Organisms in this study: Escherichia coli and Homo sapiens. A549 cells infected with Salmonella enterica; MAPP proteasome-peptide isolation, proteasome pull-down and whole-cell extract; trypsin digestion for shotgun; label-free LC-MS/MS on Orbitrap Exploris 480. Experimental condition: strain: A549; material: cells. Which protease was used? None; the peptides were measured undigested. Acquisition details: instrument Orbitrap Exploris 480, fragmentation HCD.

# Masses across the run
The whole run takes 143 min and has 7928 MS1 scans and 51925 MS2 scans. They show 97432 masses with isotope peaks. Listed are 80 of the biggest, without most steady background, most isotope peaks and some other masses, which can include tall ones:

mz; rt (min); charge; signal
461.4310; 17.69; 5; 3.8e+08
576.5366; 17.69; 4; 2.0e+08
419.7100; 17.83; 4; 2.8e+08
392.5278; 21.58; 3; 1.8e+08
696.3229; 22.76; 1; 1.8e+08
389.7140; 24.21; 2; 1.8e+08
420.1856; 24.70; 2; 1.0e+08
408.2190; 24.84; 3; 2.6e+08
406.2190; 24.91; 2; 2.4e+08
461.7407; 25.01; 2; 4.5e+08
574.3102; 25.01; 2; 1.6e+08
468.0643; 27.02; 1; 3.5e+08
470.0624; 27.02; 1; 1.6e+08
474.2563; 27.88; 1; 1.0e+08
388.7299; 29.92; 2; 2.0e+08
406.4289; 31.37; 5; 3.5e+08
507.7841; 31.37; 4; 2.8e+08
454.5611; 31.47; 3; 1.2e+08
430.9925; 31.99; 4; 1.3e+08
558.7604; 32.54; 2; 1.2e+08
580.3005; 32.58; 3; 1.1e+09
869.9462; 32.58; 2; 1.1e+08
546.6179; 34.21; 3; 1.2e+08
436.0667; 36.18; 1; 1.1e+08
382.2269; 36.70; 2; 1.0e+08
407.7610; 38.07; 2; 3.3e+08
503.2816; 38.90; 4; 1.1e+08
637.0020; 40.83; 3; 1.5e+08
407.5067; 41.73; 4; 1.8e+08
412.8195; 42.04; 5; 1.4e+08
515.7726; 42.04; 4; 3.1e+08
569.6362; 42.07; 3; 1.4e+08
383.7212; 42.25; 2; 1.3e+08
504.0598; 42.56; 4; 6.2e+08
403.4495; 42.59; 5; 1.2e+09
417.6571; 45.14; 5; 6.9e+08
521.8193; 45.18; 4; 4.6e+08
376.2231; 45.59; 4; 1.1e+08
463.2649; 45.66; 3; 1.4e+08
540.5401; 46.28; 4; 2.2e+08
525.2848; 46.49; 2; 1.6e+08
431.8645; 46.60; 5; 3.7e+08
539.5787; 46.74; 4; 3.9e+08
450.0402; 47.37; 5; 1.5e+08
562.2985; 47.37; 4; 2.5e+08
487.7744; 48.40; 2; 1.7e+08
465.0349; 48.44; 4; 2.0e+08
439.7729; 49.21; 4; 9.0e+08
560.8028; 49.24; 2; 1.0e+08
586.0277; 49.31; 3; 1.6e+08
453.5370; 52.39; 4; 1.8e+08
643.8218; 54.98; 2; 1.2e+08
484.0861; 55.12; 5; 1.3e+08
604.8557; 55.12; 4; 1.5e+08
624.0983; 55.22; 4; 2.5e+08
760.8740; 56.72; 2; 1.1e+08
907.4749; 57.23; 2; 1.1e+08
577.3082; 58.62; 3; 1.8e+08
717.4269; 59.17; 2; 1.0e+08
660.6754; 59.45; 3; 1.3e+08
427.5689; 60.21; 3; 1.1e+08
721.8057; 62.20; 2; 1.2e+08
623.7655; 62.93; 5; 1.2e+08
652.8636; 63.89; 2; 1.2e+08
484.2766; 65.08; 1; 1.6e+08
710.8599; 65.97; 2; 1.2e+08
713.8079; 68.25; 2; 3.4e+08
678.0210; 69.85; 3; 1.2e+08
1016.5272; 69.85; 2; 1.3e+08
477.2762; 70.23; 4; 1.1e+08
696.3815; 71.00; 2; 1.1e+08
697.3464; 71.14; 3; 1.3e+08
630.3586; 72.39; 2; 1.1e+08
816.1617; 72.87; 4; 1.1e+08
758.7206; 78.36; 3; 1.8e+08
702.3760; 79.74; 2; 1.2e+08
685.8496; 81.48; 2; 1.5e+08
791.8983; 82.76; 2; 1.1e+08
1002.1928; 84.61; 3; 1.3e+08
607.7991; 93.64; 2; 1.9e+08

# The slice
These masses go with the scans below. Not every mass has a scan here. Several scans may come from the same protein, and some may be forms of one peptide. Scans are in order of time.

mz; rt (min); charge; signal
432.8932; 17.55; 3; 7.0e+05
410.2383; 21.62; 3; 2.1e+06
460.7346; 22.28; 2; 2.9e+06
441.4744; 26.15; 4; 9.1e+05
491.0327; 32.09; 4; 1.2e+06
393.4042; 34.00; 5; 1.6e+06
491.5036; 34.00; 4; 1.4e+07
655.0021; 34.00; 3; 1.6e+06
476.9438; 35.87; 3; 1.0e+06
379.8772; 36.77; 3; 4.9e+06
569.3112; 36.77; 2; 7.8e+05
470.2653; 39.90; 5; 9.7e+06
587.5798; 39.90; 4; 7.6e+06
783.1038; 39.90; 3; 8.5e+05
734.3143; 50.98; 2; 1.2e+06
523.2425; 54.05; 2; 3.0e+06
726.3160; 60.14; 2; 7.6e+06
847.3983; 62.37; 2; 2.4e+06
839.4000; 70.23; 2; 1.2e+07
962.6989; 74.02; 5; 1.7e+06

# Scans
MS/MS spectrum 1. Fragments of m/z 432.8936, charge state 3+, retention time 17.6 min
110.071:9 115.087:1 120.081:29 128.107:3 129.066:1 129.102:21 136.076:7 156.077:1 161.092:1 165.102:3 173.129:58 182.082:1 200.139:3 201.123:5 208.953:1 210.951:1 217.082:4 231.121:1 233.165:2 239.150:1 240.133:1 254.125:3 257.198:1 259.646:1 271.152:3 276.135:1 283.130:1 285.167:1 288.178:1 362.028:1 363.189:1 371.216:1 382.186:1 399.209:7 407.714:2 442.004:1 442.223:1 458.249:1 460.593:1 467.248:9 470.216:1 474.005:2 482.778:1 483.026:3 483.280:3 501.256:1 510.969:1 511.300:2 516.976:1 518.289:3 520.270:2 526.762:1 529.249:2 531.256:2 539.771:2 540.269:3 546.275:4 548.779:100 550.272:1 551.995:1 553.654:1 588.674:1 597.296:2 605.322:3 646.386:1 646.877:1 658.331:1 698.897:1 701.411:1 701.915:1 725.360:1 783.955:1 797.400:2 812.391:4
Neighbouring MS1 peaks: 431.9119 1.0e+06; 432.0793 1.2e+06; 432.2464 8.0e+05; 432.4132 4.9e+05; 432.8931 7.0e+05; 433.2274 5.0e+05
What each peak is: 129.066: GA internal | 136.076: immonium Y | 173.129: a2 | 182.082: y1 | 201.123: b2 | 240.133: b3-H2O | 283.130: y2 | 285.167: GAR internal | 520.270: y9++ | 539.771: y10-H2O++ | 540.269: y10-NH3++ | 548.779: y10++ | 597.296: y5 | 605.322: y11++ | 725.360: y6 | 812.391: y7
Putative IDs:
1. SIGARSQSARTY [near certain, 99%]
Source protein: Proteasome subunit alpha type-1 (PSMA1, P25786)

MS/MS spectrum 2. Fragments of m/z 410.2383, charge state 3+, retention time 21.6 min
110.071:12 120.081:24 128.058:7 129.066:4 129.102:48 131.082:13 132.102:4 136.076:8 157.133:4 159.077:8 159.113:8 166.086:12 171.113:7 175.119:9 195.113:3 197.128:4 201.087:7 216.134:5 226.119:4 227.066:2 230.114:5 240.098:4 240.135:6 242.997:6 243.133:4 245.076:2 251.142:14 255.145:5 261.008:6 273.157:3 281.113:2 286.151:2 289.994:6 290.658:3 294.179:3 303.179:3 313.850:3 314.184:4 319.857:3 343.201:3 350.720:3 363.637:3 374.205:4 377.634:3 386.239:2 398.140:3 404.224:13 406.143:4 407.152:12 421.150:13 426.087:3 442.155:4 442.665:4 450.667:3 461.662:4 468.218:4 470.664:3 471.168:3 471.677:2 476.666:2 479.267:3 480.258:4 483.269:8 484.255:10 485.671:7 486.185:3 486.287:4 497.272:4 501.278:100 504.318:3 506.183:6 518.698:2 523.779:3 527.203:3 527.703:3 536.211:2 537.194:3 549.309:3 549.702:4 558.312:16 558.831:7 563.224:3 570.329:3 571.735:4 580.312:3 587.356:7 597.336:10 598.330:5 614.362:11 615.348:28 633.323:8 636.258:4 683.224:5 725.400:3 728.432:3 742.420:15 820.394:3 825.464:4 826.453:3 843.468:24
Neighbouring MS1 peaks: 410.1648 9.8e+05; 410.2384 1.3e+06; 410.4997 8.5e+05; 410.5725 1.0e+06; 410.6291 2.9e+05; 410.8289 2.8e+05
What each peak is: 171.113: b2 | 175.119: y1 | 216.134: SK internal | 230.114: TQ internal | 240.135: b3-H2O | 251.142: y4++ | 255.145: GSK-H2O internal | 273.157: GSK internal | 286.151: y2-NH3 | 303.179: y2 | 374.205: GSKT internal | 386.239: b4 | 404.224: y3 | 483.269: y4-H2O | 484.255: y4-NH3 | 486.287: y8++ | 501.278: y4 | 549.309: y10-H2O++ | 558.312: y10++ | 597.336: b6-H2O | 614.362: y5 | 615.348: b6 | 725.400: y6-NH3 | 728.432: b7 | 742.420: y6 | 825.464: y7-H2O | 843.468: y7
Putative IDs:
1. IGSKTQIPTQR [near certain, 99%]
Source protein: Proteasome subunit alpha type-1 (PSMA1, P25786)

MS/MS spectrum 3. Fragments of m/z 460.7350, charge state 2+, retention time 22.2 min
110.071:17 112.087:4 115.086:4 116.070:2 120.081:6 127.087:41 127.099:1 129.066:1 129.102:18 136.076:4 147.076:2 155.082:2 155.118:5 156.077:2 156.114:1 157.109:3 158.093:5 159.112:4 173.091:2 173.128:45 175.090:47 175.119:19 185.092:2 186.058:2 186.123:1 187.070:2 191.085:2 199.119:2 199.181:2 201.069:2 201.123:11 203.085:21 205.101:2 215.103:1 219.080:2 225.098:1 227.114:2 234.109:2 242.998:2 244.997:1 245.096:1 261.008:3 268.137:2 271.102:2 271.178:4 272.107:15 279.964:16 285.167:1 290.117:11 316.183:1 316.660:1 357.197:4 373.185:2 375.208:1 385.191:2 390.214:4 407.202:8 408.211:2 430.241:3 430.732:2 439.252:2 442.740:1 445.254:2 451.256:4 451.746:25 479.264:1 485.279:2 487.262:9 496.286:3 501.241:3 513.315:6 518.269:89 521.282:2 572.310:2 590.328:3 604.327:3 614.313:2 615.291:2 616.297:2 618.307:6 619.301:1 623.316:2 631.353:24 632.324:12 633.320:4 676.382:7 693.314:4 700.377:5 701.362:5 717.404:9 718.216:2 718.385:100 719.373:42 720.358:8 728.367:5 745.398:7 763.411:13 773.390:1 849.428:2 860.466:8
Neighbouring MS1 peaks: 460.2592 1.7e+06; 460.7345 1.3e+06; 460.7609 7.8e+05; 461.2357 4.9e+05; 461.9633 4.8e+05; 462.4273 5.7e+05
What each peak is: 112.087: immonium R-NH3 | 129.066: y1-H2O | 147.076: y1 | 173.128: SI-CO internal | 175.090: a2 | 191.085: MS-CO internal | 201.069: MS-H2O internal | 201.123: SI internal | 203.085: b2 | 219.080: MS internal | 234.109: y2 | 272.107: b3-H2O | 285.167: GAR internal | 290.117: b3 | 316.183: y6++ | 373.185: y3-NH3 | 385.191: b4-H2O | 390.214: y3 | 501.241: y5-NH3 | 518.269: y5 | 631.353: y6 | 700.377: y7-H2O | 701.362: y7-NH3 | 718.385: y7 | 849.428: y8
Putative IDs:
1. AMSIGARSQ [near certain, 99%]
Source protein: Proteasome subunit alpha type-1 (PSMA1, P25786)

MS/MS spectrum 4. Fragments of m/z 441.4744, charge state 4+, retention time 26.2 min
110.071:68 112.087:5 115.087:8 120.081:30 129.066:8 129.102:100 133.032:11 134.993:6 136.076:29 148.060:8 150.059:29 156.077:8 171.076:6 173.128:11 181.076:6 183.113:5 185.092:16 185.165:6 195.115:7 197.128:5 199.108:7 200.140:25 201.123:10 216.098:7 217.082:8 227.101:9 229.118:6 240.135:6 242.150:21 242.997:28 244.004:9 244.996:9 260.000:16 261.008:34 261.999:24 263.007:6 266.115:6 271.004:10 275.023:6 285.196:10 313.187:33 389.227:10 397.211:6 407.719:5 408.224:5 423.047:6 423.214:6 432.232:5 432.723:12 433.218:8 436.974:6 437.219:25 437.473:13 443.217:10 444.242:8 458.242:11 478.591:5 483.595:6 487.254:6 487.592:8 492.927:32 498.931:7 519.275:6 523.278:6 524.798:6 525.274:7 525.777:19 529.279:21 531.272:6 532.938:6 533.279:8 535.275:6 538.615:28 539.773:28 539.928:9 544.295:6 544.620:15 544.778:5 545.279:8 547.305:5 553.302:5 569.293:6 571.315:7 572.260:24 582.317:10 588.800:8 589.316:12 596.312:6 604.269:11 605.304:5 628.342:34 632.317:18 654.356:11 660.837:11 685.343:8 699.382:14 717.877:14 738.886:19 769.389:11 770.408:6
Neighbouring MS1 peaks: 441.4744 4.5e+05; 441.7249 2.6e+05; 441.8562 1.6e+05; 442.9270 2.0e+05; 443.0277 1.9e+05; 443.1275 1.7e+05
What each peak is: 110.071: immonium H | 112.087: immonium R-NH3 | 129.066: b2 | 136.076: immonium Y | 150.059: y1 | 229.118: y5+++ | 407.719: b8++ | 408.224: b8++ M+1 | 436.974: p-H2O++++ | 437.219: p-NH3++++ | 437.473: p-NH3++++ M+1 | 443.217: y3 | 458.242: b9++ | 492.927: b13+++ | 538.615: b14+++ | 539.773: b10++ | 569.293: y14+++ | 572.260: y4 | 588.800: y9++ | 596.312: b11++ | 632.317: y10++ | 660.837: b12++ | 685.343: y5 | 738.886: b13++
Putative IDs:
1. GARSQSARTYLERHM [near certain, 99%]
Source protein: Proteasome subunit alpha type-1 (PSMA1, P25786)

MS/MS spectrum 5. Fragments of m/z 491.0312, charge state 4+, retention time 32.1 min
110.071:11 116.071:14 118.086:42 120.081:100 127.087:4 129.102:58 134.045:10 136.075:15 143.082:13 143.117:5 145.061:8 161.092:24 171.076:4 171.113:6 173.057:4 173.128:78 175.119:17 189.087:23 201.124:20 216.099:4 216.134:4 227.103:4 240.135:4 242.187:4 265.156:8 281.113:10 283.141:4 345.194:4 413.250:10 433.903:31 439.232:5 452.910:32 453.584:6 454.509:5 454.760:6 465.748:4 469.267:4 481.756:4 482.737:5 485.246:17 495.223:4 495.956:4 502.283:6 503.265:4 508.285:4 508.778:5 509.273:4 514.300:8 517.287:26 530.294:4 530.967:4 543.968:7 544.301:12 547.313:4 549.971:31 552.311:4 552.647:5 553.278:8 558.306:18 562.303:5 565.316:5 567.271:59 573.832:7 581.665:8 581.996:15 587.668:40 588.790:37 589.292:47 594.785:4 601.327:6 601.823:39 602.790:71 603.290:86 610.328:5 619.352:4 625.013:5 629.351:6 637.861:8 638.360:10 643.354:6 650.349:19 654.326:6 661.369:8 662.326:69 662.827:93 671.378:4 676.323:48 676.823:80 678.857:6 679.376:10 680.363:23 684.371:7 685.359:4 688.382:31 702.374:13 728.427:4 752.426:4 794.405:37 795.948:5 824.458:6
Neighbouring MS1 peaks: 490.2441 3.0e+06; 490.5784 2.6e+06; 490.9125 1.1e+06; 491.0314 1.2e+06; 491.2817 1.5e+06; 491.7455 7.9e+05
What each peak is: 136.075: immonium Y | 173.128: a2 | 175.119: y1 | 201.124: b2 | 345.194: y8+++ | 508.285: y8-H2O++ | 508.778: y8-NH3++ | 517.287: y8++ | 530.967: y13+++ | 544.301: b15+++ | 549.971: y14+++ | 565.316: y9-NH3++ | 573.832: y9++ | 587.668: y15+++ | 629.351: y10-NH3++ | 637.861: y10++ | 638.360: y10++ M+1 | 679.376: y11-H2O++ | 688.382: y11++ | 752.426: y12++ | 795.948: y13++ | 824.458: y14++
Putative IDs:
1. SLIGSKTQIPTQRYGRR [near certain, 99%]
Source protein: Proteasome subunit alpha type-1 (PSMA1, P25786)
Further peaks fit a co-eluting peptide: STNGKITFD (2+), giving 134.045: y1 | 189.087: b2 | 281.113: y2 | 601.327: b6 | 680.363: y6 | 702.374: b7 | 794.405: y7

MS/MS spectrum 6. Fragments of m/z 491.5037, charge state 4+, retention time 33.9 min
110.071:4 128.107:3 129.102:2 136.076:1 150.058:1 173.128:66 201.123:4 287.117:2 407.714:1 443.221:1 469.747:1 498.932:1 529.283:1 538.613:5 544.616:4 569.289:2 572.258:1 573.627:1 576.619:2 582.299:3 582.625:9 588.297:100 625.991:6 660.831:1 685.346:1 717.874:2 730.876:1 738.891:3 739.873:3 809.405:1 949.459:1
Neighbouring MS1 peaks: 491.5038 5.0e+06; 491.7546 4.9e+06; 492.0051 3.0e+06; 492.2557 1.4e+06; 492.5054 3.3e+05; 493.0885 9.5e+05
Against scan 4, the neutral mass is about 200.12 Da heavier. Shared peaks include scan 4's y1, y3, y4, y5 and y14+++.
What each peak is: 110.071: immonium H | 136.076: immonium Y | 150.058: y1 | 173.128: a2 | 201.123: b2 | 287.117: y2 | 443.221: y3 | 469.747: y16++++ | 569.289: y14+++ | 572.258: y4 | 588.297: y15+++ | 625.991: y16+++ | 685.346: y5 | 809.405: y13-NH3++ | 949.459: y7
Putative IDs:
1. SIGARSQSARTYLERHM [near certain, 99%]
Source protein: Proteasome subunit alpha type-1 (PSMA1, P25786)

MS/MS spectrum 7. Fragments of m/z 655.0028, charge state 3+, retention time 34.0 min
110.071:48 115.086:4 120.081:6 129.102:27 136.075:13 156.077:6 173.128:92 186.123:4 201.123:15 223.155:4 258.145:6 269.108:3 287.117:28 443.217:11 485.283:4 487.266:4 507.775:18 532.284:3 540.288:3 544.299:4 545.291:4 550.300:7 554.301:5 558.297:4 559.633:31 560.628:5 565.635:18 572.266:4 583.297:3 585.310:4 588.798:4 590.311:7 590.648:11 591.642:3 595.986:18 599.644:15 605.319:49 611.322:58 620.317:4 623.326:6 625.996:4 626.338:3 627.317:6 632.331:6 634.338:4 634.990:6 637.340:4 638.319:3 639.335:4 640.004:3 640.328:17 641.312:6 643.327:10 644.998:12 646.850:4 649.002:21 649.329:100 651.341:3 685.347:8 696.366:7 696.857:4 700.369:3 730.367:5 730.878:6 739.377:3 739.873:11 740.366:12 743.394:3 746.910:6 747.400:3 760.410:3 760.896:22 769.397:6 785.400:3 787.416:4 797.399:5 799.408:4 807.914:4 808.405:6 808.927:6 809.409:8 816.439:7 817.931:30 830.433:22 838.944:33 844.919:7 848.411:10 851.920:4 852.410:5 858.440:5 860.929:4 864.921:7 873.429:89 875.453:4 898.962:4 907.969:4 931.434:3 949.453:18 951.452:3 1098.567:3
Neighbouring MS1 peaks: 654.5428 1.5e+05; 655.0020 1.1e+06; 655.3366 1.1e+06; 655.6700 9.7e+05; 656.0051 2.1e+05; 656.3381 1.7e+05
Same neutral mass as scan 6, at another charge and at about the same time. Shared peaks include that scan's b2, y2, y3, y4, y5, y7 and y16+++.
What each peak is: 110.071: immonium H | 136.075: immonium Y | 173.128: a2 | 201.123: b2 | 258.145: b3 | 269.108: y2-H2O | 287.117: y2 | 443.217: y3 | 485.283: b5 | 507.775: b10++ | 554.301: b6-H2O | 558.297: b11++ | 572.266: y4 | 588.798: y9++ | 625.996: y16+++ | 649.002: p-H2O+++ | 649.329: p-NH3+++ | 685.347: y5 | 696.366: b13++ | 700.369: b7 | 739.873: y12++ | 760.896: b14++ | 769.397: b8-H2O | 787.416: b8 | 809.409: y13-NH3++ | 830.433: b15-NH3++ | 838.944: b15++ | 844.919: y14-NH3++ | 848.411: y6 | 858.440: b9 | 873.429: y15-NH3++ | 898.962: b16-NH3++ | 931.434: y7-H2O | 949.453: y7 | 1098.567: b11-NH3
Putative IDs:
1. SIGARSQSARTYLERHM [near certain, 99%]
Source protein: Proteasome subunit alpha type-1 (PSMA1, P25786)

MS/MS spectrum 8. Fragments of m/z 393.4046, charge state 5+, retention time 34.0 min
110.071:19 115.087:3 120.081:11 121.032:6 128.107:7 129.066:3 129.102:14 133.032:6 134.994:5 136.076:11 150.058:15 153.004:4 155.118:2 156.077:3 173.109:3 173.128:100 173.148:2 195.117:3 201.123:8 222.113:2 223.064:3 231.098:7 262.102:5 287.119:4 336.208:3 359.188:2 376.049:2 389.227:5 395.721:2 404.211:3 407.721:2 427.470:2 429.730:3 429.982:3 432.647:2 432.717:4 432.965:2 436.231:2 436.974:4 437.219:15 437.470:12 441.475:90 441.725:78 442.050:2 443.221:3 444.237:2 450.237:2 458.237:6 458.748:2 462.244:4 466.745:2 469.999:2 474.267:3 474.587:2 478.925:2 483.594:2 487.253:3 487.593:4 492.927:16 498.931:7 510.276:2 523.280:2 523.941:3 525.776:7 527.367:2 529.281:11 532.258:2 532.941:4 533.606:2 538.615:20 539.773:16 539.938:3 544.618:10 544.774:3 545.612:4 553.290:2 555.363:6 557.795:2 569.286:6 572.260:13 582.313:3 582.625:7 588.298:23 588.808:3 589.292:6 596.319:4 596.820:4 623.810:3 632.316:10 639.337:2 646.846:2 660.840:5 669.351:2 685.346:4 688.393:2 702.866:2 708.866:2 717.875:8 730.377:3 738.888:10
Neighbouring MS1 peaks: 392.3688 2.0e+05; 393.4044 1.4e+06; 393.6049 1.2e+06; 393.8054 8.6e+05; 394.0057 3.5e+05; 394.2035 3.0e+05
Same neutral mass as scan 7, in a different charge state and at about the same time. Recurring here: that scan's b2, y2, y3, y4, y5 and y9++.
What each peak is: 110.071: immonium H | 136.076: immonium Y | 150.058: y1 | 173.128: a2 | 201.123: b2 | 222.113: y3++ | 287.119: y2 | 429.730: b9++ | 443.221: y3 | 544.774: y8-NH3++ | 545.612: y13+++ | 553.290: y8++ | 569.286: y14+++ | 572.260: y4 | 588.298: y15+++ | 588.808: y9++ | 623.810: y10-NH3++ | 632.316: y10++ | 685.346: y5
Putative IDs:
1. SIGARSQSARTYLERHM [near certain, 99%]
Source protein: Proteasome subunit alpha type-1 (PSMA1, P25786)

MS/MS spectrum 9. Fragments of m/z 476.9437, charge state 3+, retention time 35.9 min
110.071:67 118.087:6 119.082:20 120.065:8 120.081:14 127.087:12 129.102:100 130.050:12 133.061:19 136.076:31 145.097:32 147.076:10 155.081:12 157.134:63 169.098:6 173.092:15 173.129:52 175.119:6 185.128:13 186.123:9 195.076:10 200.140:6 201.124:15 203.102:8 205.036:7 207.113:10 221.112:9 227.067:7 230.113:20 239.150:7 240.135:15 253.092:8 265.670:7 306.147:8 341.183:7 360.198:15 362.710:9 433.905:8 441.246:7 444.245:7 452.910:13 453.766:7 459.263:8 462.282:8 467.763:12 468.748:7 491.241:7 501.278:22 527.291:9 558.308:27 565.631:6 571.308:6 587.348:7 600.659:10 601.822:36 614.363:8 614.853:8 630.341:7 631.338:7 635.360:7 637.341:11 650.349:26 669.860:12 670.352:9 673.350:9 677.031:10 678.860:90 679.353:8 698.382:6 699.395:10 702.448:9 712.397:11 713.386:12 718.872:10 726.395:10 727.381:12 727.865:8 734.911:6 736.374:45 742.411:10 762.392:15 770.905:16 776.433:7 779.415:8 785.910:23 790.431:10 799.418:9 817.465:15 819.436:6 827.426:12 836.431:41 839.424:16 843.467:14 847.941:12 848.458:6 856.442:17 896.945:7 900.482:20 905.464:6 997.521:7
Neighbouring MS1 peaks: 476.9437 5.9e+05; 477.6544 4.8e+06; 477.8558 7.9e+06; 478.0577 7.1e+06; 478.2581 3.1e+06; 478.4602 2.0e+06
Relative to scan 2, the neutral mass is about 200.12 Da heavier. Recurring here: that scan's y1, y4, y5, y7 and y10++.
What each peak is: 173.129: a2 | 175.119: y1 | 201.124: b2 | 362.710: y6-H2O++ | 501.278: y4 | 558.308: y10++ | 614.363: y5 | 614.853: y11++ | 843.467: y7
Putative IDs:
1. SLIGSKTQIPTQR [very likely, 90%]
Source protein: Proteasome subunit alpha type-1 (PSMA1, P25786)

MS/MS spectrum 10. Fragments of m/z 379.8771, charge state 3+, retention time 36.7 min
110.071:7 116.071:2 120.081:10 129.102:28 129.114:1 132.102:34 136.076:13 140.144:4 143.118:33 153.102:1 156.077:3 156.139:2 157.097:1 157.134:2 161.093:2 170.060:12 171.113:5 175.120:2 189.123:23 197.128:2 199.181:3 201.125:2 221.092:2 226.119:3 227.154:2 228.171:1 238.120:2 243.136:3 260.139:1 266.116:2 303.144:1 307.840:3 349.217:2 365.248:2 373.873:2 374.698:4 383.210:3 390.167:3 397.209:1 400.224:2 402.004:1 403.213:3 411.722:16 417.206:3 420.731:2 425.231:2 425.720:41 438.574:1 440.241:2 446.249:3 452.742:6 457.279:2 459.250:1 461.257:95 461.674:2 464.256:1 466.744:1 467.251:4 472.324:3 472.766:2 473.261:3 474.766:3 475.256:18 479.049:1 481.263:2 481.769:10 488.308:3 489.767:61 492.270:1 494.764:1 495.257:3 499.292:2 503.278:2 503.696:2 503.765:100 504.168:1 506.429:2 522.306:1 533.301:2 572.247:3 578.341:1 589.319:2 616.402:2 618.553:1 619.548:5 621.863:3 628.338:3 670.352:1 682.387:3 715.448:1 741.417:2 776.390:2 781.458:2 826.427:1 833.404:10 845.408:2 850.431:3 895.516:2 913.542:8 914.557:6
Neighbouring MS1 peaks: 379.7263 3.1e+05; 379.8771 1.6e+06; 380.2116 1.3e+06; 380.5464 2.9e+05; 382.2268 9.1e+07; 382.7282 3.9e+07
What each peak is: 129.114: immonium R | 132.102: y1 | 136.076: immonium Y | 171.113: y2-H2O | 189.123: y2 | 221.092: b2 | 373.873: p-H2O+++ | 397.209: b6++ | 417.206: b7-NH3++ | 425.720: b7++ | 466.744: b8-NH3++ | 475.256: b8++ | 494.764: b9-H2O++ | 503.765: b9++ | 776.390: b6-NH3 | 833.404: b7-NH3 | 850.431: b7
Putative IDs:
1. YGRRPYGVGL [near certain, 99%]
Source protein: Proteasome subunit alpha type-1 (PSMA1, P25786)

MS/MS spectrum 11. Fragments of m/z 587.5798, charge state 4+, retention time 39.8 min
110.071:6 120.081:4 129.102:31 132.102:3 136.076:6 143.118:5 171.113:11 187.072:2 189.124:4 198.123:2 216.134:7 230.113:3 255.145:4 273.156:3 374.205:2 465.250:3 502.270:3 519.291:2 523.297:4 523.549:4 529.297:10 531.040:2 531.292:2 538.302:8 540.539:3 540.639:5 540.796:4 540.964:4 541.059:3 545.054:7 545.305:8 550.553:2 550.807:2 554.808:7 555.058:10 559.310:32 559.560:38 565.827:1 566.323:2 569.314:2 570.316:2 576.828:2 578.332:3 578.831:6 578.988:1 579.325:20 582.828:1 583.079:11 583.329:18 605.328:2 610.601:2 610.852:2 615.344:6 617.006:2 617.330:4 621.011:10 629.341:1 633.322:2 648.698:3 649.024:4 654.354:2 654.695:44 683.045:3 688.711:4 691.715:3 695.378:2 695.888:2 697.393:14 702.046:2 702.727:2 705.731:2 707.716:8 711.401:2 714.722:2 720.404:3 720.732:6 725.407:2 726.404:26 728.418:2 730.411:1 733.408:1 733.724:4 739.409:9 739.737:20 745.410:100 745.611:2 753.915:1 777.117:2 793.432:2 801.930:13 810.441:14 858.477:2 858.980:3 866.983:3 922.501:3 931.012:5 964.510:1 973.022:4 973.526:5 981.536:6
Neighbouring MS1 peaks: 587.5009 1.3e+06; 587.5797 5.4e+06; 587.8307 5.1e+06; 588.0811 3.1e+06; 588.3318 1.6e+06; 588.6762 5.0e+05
Relative to scan 2, the neutral mass is about 1118.60 Da heavier. Shared peaks include scan 2's b2 and b6. Shifted by that mass, divided by the ion's charge: scan 2's y4++ to 810.441 (y14++ here).
What each peak is: 132.102: y1 | 136.076: immonium Y | 143.118: a2 | 171.113: b2 | 189.124: y2 | 198.123: SK-H2O internal | 216.134: SK internal | 230.113: TQ internal | 255.145: GSK-H2O internal | 273.156: GSK internal | 374.205: GSKT internal | 519.291: b10-NH3++ | 523.297: y18++++ | 523.549: y18++++ M+1 | 545.054: y19++++ | 545.305: y19++++ M+1 | 559.310: y20++++ | 559.560: y20++++ M+1 | 569.314: y10++ | 578.332: y15+++ | 583.079: p-H2O++++ | 583.329: p-NH3++++ | 605.328: y6 | 615.344: b6 | 621.011: y16+++ | 654.695: y17+++ | 697.393: y18+++ | 711.401: y12++ | 720.404: b19+++ | 720.732: b19+++ M+1 | 726.404: y19+++ | 739.409: b20+++ | 739.737: b20+++ M+1 | 745.410: y20+++ | 801.930: y14-NH3++ | 810.441: y14++ | 858.477: y15-NH3++ | 858.980: y15-NH3++ M+1 | 866.983: y15++ | 922.501: y16-NH3++ | 931.012: y16++ | 973.022: y17-NH3++ | 973.526: y17-NH3++ M+1 | 981.536: y17++
Putative IDs:
1. IGSKTQIPTQRYGRRPYGVGL [near certain, 99%]
Source protein: Proteasome subunit alpha type-1 (PSMA1, P25786)

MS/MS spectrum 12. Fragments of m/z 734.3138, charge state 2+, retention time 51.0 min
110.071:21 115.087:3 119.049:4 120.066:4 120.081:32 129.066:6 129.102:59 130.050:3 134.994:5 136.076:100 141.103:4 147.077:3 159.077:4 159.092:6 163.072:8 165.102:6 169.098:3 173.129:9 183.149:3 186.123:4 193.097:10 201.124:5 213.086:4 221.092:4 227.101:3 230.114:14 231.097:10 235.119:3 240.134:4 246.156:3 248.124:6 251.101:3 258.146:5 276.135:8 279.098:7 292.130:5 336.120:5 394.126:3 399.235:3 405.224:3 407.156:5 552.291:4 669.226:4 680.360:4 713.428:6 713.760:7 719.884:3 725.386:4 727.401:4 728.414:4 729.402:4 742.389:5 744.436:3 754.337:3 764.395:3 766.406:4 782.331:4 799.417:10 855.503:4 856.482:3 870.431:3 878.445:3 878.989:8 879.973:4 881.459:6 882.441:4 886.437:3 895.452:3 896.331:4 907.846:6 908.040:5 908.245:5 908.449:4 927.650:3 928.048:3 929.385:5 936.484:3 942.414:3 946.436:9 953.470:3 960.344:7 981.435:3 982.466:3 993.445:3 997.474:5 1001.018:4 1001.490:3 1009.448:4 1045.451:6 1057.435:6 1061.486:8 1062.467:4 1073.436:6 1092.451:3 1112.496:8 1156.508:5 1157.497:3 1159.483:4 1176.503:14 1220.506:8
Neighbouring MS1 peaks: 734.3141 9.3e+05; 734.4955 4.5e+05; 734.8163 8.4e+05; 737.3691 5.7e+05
What each peak is: 110.071: immonium H | 120.066: y1 | 120.081: immonium F | 129.066: b2 | 136.076: immonium Y | 193.097: GY-CO internal | 221.092: GY internal | 230.114: y2-H2O | 231.097: y2-NH3 | 235.119: PH internal | 248.124: y2 | 251.101: YD-CO internal | 276.135: FQ internal | 279.098: YD internal | 292.130: b3 | 336.120: GYD internal | 394.126: YDD internal | 405.224: GPHI internal | 407.156: b4 | 669.226: b6 | 742.389: y6 | 799.417: y7 | 946.436: y8 | 960.344: b9 | 997.474: y9-CH4SO | 1061.486: y9 | 1073.436: b10 | 1112.496: y10-CH4SO | 1156.508: b11-CH4SO | 1159.483: y10-NH3 | 1176.503: y10 | 1220.506: b11
Putative IDs:
1. AGYDDM[Oxidation]GPHIFQT [near certain, 99%]
Source protein: Proteasome subunit alpha type-1 (PSMA1, P25786)

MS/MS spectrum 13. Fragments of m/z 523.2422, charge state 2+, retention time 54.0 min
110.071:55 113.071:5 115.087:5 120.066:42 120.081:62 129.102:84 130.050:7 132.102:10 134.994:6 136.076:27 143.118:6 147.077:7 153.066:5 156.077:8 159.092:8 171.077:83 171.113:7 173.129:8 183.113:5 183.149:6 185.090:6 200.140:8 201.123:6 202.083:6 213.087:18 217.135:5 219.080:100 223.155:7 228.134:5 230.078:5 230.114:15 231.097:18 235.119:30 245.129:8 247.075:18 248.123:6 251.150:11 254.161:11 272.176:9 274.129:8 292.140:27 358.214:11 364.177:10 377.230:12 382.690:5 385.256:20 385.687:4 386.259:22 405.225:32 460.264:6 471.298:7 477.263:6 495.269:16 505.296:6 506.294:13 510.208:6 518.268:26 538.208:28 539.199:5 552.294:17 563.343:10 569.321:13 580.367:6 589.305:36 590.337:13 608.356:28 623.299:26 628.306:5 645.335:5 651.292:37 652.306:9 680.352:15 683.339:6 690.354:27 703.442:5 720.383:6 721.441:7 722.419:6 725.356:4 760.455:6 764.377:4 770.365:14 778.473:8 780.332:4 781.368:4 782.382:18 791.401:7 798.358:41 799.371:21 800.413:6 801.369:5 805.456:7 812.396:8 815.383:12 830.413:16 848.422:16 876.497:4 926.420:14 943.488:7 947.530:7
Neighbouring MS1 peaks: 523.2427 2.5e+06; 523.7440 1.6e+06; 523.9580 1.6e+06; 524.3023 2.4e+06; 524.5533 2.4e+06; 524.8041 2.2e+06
Against scan 12, this peptide measures about 422.14 Da lighter. Recurring here: that scan's y1 and y2. Shifted by that mass: that scan's b6 to 247.075 (b2 here), b9 to 538.208 (b5 here), b10 to 651.292 (b6 here), b11 to 798.358 (b7 here).
What each peak is: 110.071: immonium H | 120.066: y1 | 120.081: immonium F | 219.080: a2 | 230.114: y2-H2O | 231.097: y2-NH3 | 247.075: b2 | 248.123: y2 | 292.140: GPH internal | 405.225: GPHI internal | 538.208: b5 | 623.299: a6 | 628.306: y5-NH3 | 645.335: y5 | 651.292: b6 | 725.356: y6-NH3 | 770.365: a7 | 782.382: y7-NH3 | 798.358: b7 | 926.420: b8
Putative IDs:
1. DMGPHIFQT [near certain, 99%]
Source protein: Proteasome subunit alpha type-1 (PSMA1, P25786)
Further peaks fit a co-eluting peptide: HPFLLLGTTANRTQ (3+), giving 147.077: y1 | 235.119: b2 | 495.269: b4 | 518.268: y4 | 589.305: y5 | 608.356: b5 | 690.354: y6 | 721.441: b6 | 791.401: y7 | 848.422: y8

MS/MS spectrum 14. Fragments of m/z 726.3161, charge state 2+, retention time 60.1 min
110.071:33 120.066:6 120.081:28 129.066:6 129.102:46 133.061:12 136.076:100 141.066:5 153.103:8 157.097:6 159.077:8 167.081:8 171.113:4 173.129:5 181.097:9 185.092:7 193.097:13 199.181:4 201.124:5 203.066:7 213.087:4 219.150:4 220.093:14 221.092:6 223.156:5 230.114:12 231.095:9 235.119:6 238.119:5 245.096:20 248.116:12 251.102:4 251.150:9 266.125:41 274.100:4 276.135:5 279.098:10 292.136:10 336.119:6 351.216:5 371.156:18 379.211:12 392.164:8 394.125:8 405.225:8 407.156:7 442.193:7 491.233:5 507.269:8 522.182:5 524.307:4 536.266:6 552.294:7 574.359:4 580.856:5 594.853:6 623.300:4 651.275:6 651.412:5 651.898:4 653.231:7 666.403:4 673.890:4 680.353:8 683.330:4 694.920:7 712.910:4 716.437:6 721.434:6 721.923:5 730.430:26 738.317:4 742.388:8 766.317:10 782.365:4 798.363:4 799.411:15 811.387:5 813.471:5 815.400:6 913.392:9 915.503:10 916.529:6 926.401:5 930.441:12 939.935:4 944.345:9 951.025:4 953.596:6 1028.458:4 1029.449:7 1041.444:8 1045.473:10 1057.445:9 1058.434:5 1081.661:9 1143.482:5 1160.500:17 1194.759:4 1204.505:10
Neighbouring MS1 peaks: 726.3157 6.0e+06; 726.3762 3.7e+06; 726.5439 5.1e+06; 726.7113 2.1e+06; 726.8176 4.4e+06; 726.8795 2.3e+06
Relative to scan 12, this peptide measures about 16.00 Da lighter. Shared peaks include that scan's b2, b4, y1, y6 and y7. Shifted by that mass: that scan's b6 to 653.231, b9 to 944.345, b10 to 1057.445, b11 to 1204.505, y8 to 930.441.
What each peak is: 110.071: immonium H | 120.066: y1 | 120.081: immonium F | 129.066: b2 | 136.076: immonium Y | 230.114: y2-H2O | 231.095: y2-NH3 | 336.119: GYD internal | 394.125: YDD internal | 405.225: GPHI internal | 407.156: b4 | 522.182: b5 | 653.231: b6 | 742.388: y6 | 799.411: y7 | 930.441: y8 | 944.345: b9 | 1028.458: y9-NH3 | 1029.449: a10 | 1045.473: y9 | 1057.445: b10 | 1143.482: y10-NH3 | 1160.500: y10 | 1204.505: b11
Putative IDs:
1. AGYDDMGPHIFQT [near certain, 99%]
Source protein: Proteasome subunit alpha type-1 (PSMA1, P25786)

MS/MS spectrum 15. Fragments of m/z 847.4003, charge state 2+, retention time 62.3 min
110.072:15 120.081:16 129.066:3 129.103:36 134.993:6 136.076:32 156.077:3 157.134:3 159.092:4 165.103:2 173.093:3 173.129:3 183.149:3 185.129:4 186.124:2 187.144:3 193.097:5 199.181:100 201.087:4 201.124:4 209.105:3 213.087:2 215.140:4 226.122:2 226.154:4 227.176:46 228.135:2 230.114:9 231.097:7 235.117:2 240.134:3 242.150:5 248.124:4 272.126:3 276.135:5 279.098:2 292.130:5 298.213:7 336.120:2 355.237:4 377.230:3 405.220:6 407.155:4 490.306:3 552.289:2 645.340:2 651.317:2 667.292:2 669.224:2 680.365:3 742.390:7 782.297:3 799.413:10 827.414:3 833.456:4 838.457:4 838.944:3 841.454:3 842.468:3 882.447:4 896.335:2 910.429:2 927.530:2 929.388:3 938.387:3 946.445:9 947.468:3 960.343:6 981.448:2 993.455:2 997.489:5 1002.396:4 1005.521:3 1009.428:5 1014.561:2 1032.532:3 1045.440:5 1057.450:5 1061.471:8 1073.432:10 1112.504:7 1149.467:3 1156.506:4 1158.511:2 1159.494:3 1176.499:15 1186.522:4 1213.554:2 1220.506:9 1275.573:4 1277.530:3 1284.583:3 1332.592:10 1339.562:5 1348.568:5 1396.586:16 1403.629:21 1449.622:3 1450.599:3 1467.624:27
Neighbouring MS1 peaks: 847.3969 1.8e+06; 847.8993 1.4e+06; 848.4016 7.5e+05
Compared with scan 12, the neutral mass is about 226.17 Da heavier. The peaks in common include that scan's y2, y6, y7, y8, y9 and y10. Shifted by that mass: scan 12's b2 to 355.237 (b4 here), b9 to 1186.522 (b11 here).
What each peak is: 110.072: immonium H | 120.081: immonium F | 129.066: AG internal | 136.076: immonium Y | 157.134: IA-CO internal | 185.129: IA internal | 199.181: a2 | 227.176: b2 | 230.114: y2-H2O | 231.097: y2-NH3 | 235.117: PH internal | 242.150: IAG internal | 248.124: y2 | 276.135: FQ internal | 279.098: YD internal | 292.130: AGY internal | 298.213: b3 | 336.120: GYD internal | 355.237: b4 | 407.155: AGYD internal | 645.340: y5 | 742.390: y6 | 799.413: y7 | 882.447: y8-CH4SO | 946.445: y8 | 1061.471: y9 | 1112.504: y10-CH4SO | 1176.499: y10 | 1186.522: b11 | 1275.573: y11-CH4SO | 1332.592: y12-CH4SO | 1339.562: y11 | 1396.586: y12 | 1403.629: y13-CH4SO | 1449.622: y13-H2O | 1450.599: y13-NH3 | 1467.624: y13
Putative IDs:
1. LIAGYDDM[Oxidation]GPHIFQT [near certain, 99%]
Source protein: Proteasome subunit alpha type-1 (PSMA1, P25786)

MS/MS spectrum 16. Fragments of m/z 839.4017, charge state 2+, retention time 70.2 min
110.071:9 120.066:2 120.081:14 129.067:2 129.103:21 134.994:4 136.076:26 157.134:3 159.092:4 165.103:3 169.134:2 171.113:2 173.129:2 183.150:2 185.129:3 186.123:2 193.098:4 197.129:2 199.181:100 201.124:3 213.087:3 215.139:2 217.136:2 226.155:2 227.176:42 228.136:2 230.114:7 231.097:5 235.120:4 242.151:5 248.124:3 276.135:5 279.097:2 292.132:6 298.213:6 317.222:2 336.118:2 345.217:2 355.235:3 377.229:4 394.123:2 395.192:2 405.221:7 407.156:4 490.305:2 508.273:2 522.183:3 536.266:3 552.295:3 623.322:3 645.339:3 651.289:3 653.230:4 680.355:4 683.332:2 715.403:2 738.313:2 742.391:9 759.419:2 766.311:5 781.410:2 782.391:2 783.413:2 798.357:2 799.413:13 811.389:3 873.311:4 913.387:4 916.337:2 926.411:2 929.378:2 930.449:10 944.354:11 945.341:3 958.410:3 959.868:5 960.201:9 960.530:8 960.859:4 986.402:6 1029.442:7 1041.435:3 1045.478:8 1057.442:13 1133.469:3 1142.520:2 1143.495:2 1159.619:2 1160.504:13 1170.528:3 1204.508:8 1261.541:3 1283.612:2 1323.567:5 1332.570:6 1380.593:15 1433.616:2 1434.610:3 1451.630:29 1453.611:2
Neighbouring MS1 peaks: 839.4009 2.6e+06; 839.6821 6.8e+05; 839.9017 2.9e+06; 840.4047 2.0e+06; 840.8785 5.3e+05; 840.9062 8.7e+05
Compared with scan 15, the neutral mass is about 16.00 Da lighter. Recurring here: scan 15's b2, b3, b4, y2, y5, y6 and y7. Shifted by that mass: that scan's b11 to 1170.528, y8 to 930.449, y9 to 1045.478, y10 to 1160.504, y11 to 1323.567.
What each peak is: 110.071: immonium H | 120.066: y1 | 120.081: immonium F | 129.067: AG internal | 136.076: immonium Y | 157.134: IA-CO internal | 185.129: IA internal | 199.181: a2 | 227.176: b2 | 230.114: y2-H2O | 231.097: y2-NH3 | 235.120: PH internal | 242.151: IAG internal | 248.124: y2 | 276.135: FQ internal | 279.097: YD internal | 292.132: AGY internal | 298.213: b3 | 336.118: GYD internal | 355.235: b4 | 394.123: YDD internal | 395.192: y3 | 407.156: AGYD internal | 508.273: y4 | 645.339: y5 | 742.391: y6 | 782.391: y7-NH3 | 799.413: y7 | 930.449: y8 | 1045.478: y9 | 1160.504: y10 | 1170.528: b11 | 1283.612: b12 | 1323.567: y11 | 1380.593: y12 | 1433.616: y13-H2O | 1434.610: y13-NH3 | 1451.630: y13
Putative IDs:
1. LIAGYDDMGPHIFQT [near certain, 99%]
Source protein: Proteasome subunit alpha type-1 (PSMA1, P25786)

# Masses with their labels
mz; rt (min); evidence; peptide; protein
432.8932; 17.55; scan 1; SIGARSQSARTY; PSMA1
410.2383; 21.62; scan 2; IGSKTQIPTQR; PSMA1
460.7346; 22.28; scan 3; AMSIGARSQ; PSMA1
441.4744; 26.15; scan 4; GARSQSARTYLERHM; PSMA1
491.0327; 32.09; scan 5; SLIGSKTQIPTQRYGRR; PSMA1
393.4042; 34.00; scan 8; SIGARSQSARTYLERHM; PSMA1
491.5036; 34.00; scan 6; SIGARSQSARTYLERHM; PSMA1
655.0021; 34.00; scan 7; SIGARSQSARTYLERHM; PSMA1
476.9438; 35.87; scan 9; SLIGSKTQIPTQR; PSMA1
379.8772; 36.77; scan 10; YGRRPYGVGL; PSMA1
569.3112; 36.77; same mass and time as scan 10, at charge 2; YGRRPYGVGL; PSMA1
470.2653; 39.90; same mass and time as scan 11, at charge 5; IGSKTQIPTQRYGRRPYGVGL; PSMA1
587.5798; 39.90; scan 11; IGSKTQIPTQRYGRRPYGVGL; PSMA1
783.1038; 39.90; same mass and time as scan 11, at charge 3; IGSKTQIPTQRYGRRPYGVGL; PSMA1
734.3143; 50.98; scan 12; AGYDDM[Oxidation]GPHIFQT; PSMA1
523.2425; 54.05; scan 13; DMGPHIFQT; PSMA1
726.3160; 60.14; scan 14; AGYDDMGPHIFQT; PSMA1
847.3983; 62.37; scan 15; LIAGYDDM[Oxidation]GPHIFQT; PSMA1
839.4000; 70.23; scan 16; LIAGYDDMGPHIFQT; PSMA1
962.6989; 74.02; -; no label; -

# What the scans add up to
- Scans 1, 2, 3, 4, 5, 6, 7, 8, 9, 10, 11, 12, 13, 14, 15 and 16: 12 peptides of Proteasome subunit alpha type-1 (PSMA1, P25786). These scans cover residues 110-147 and 158-176 of its 263 residues.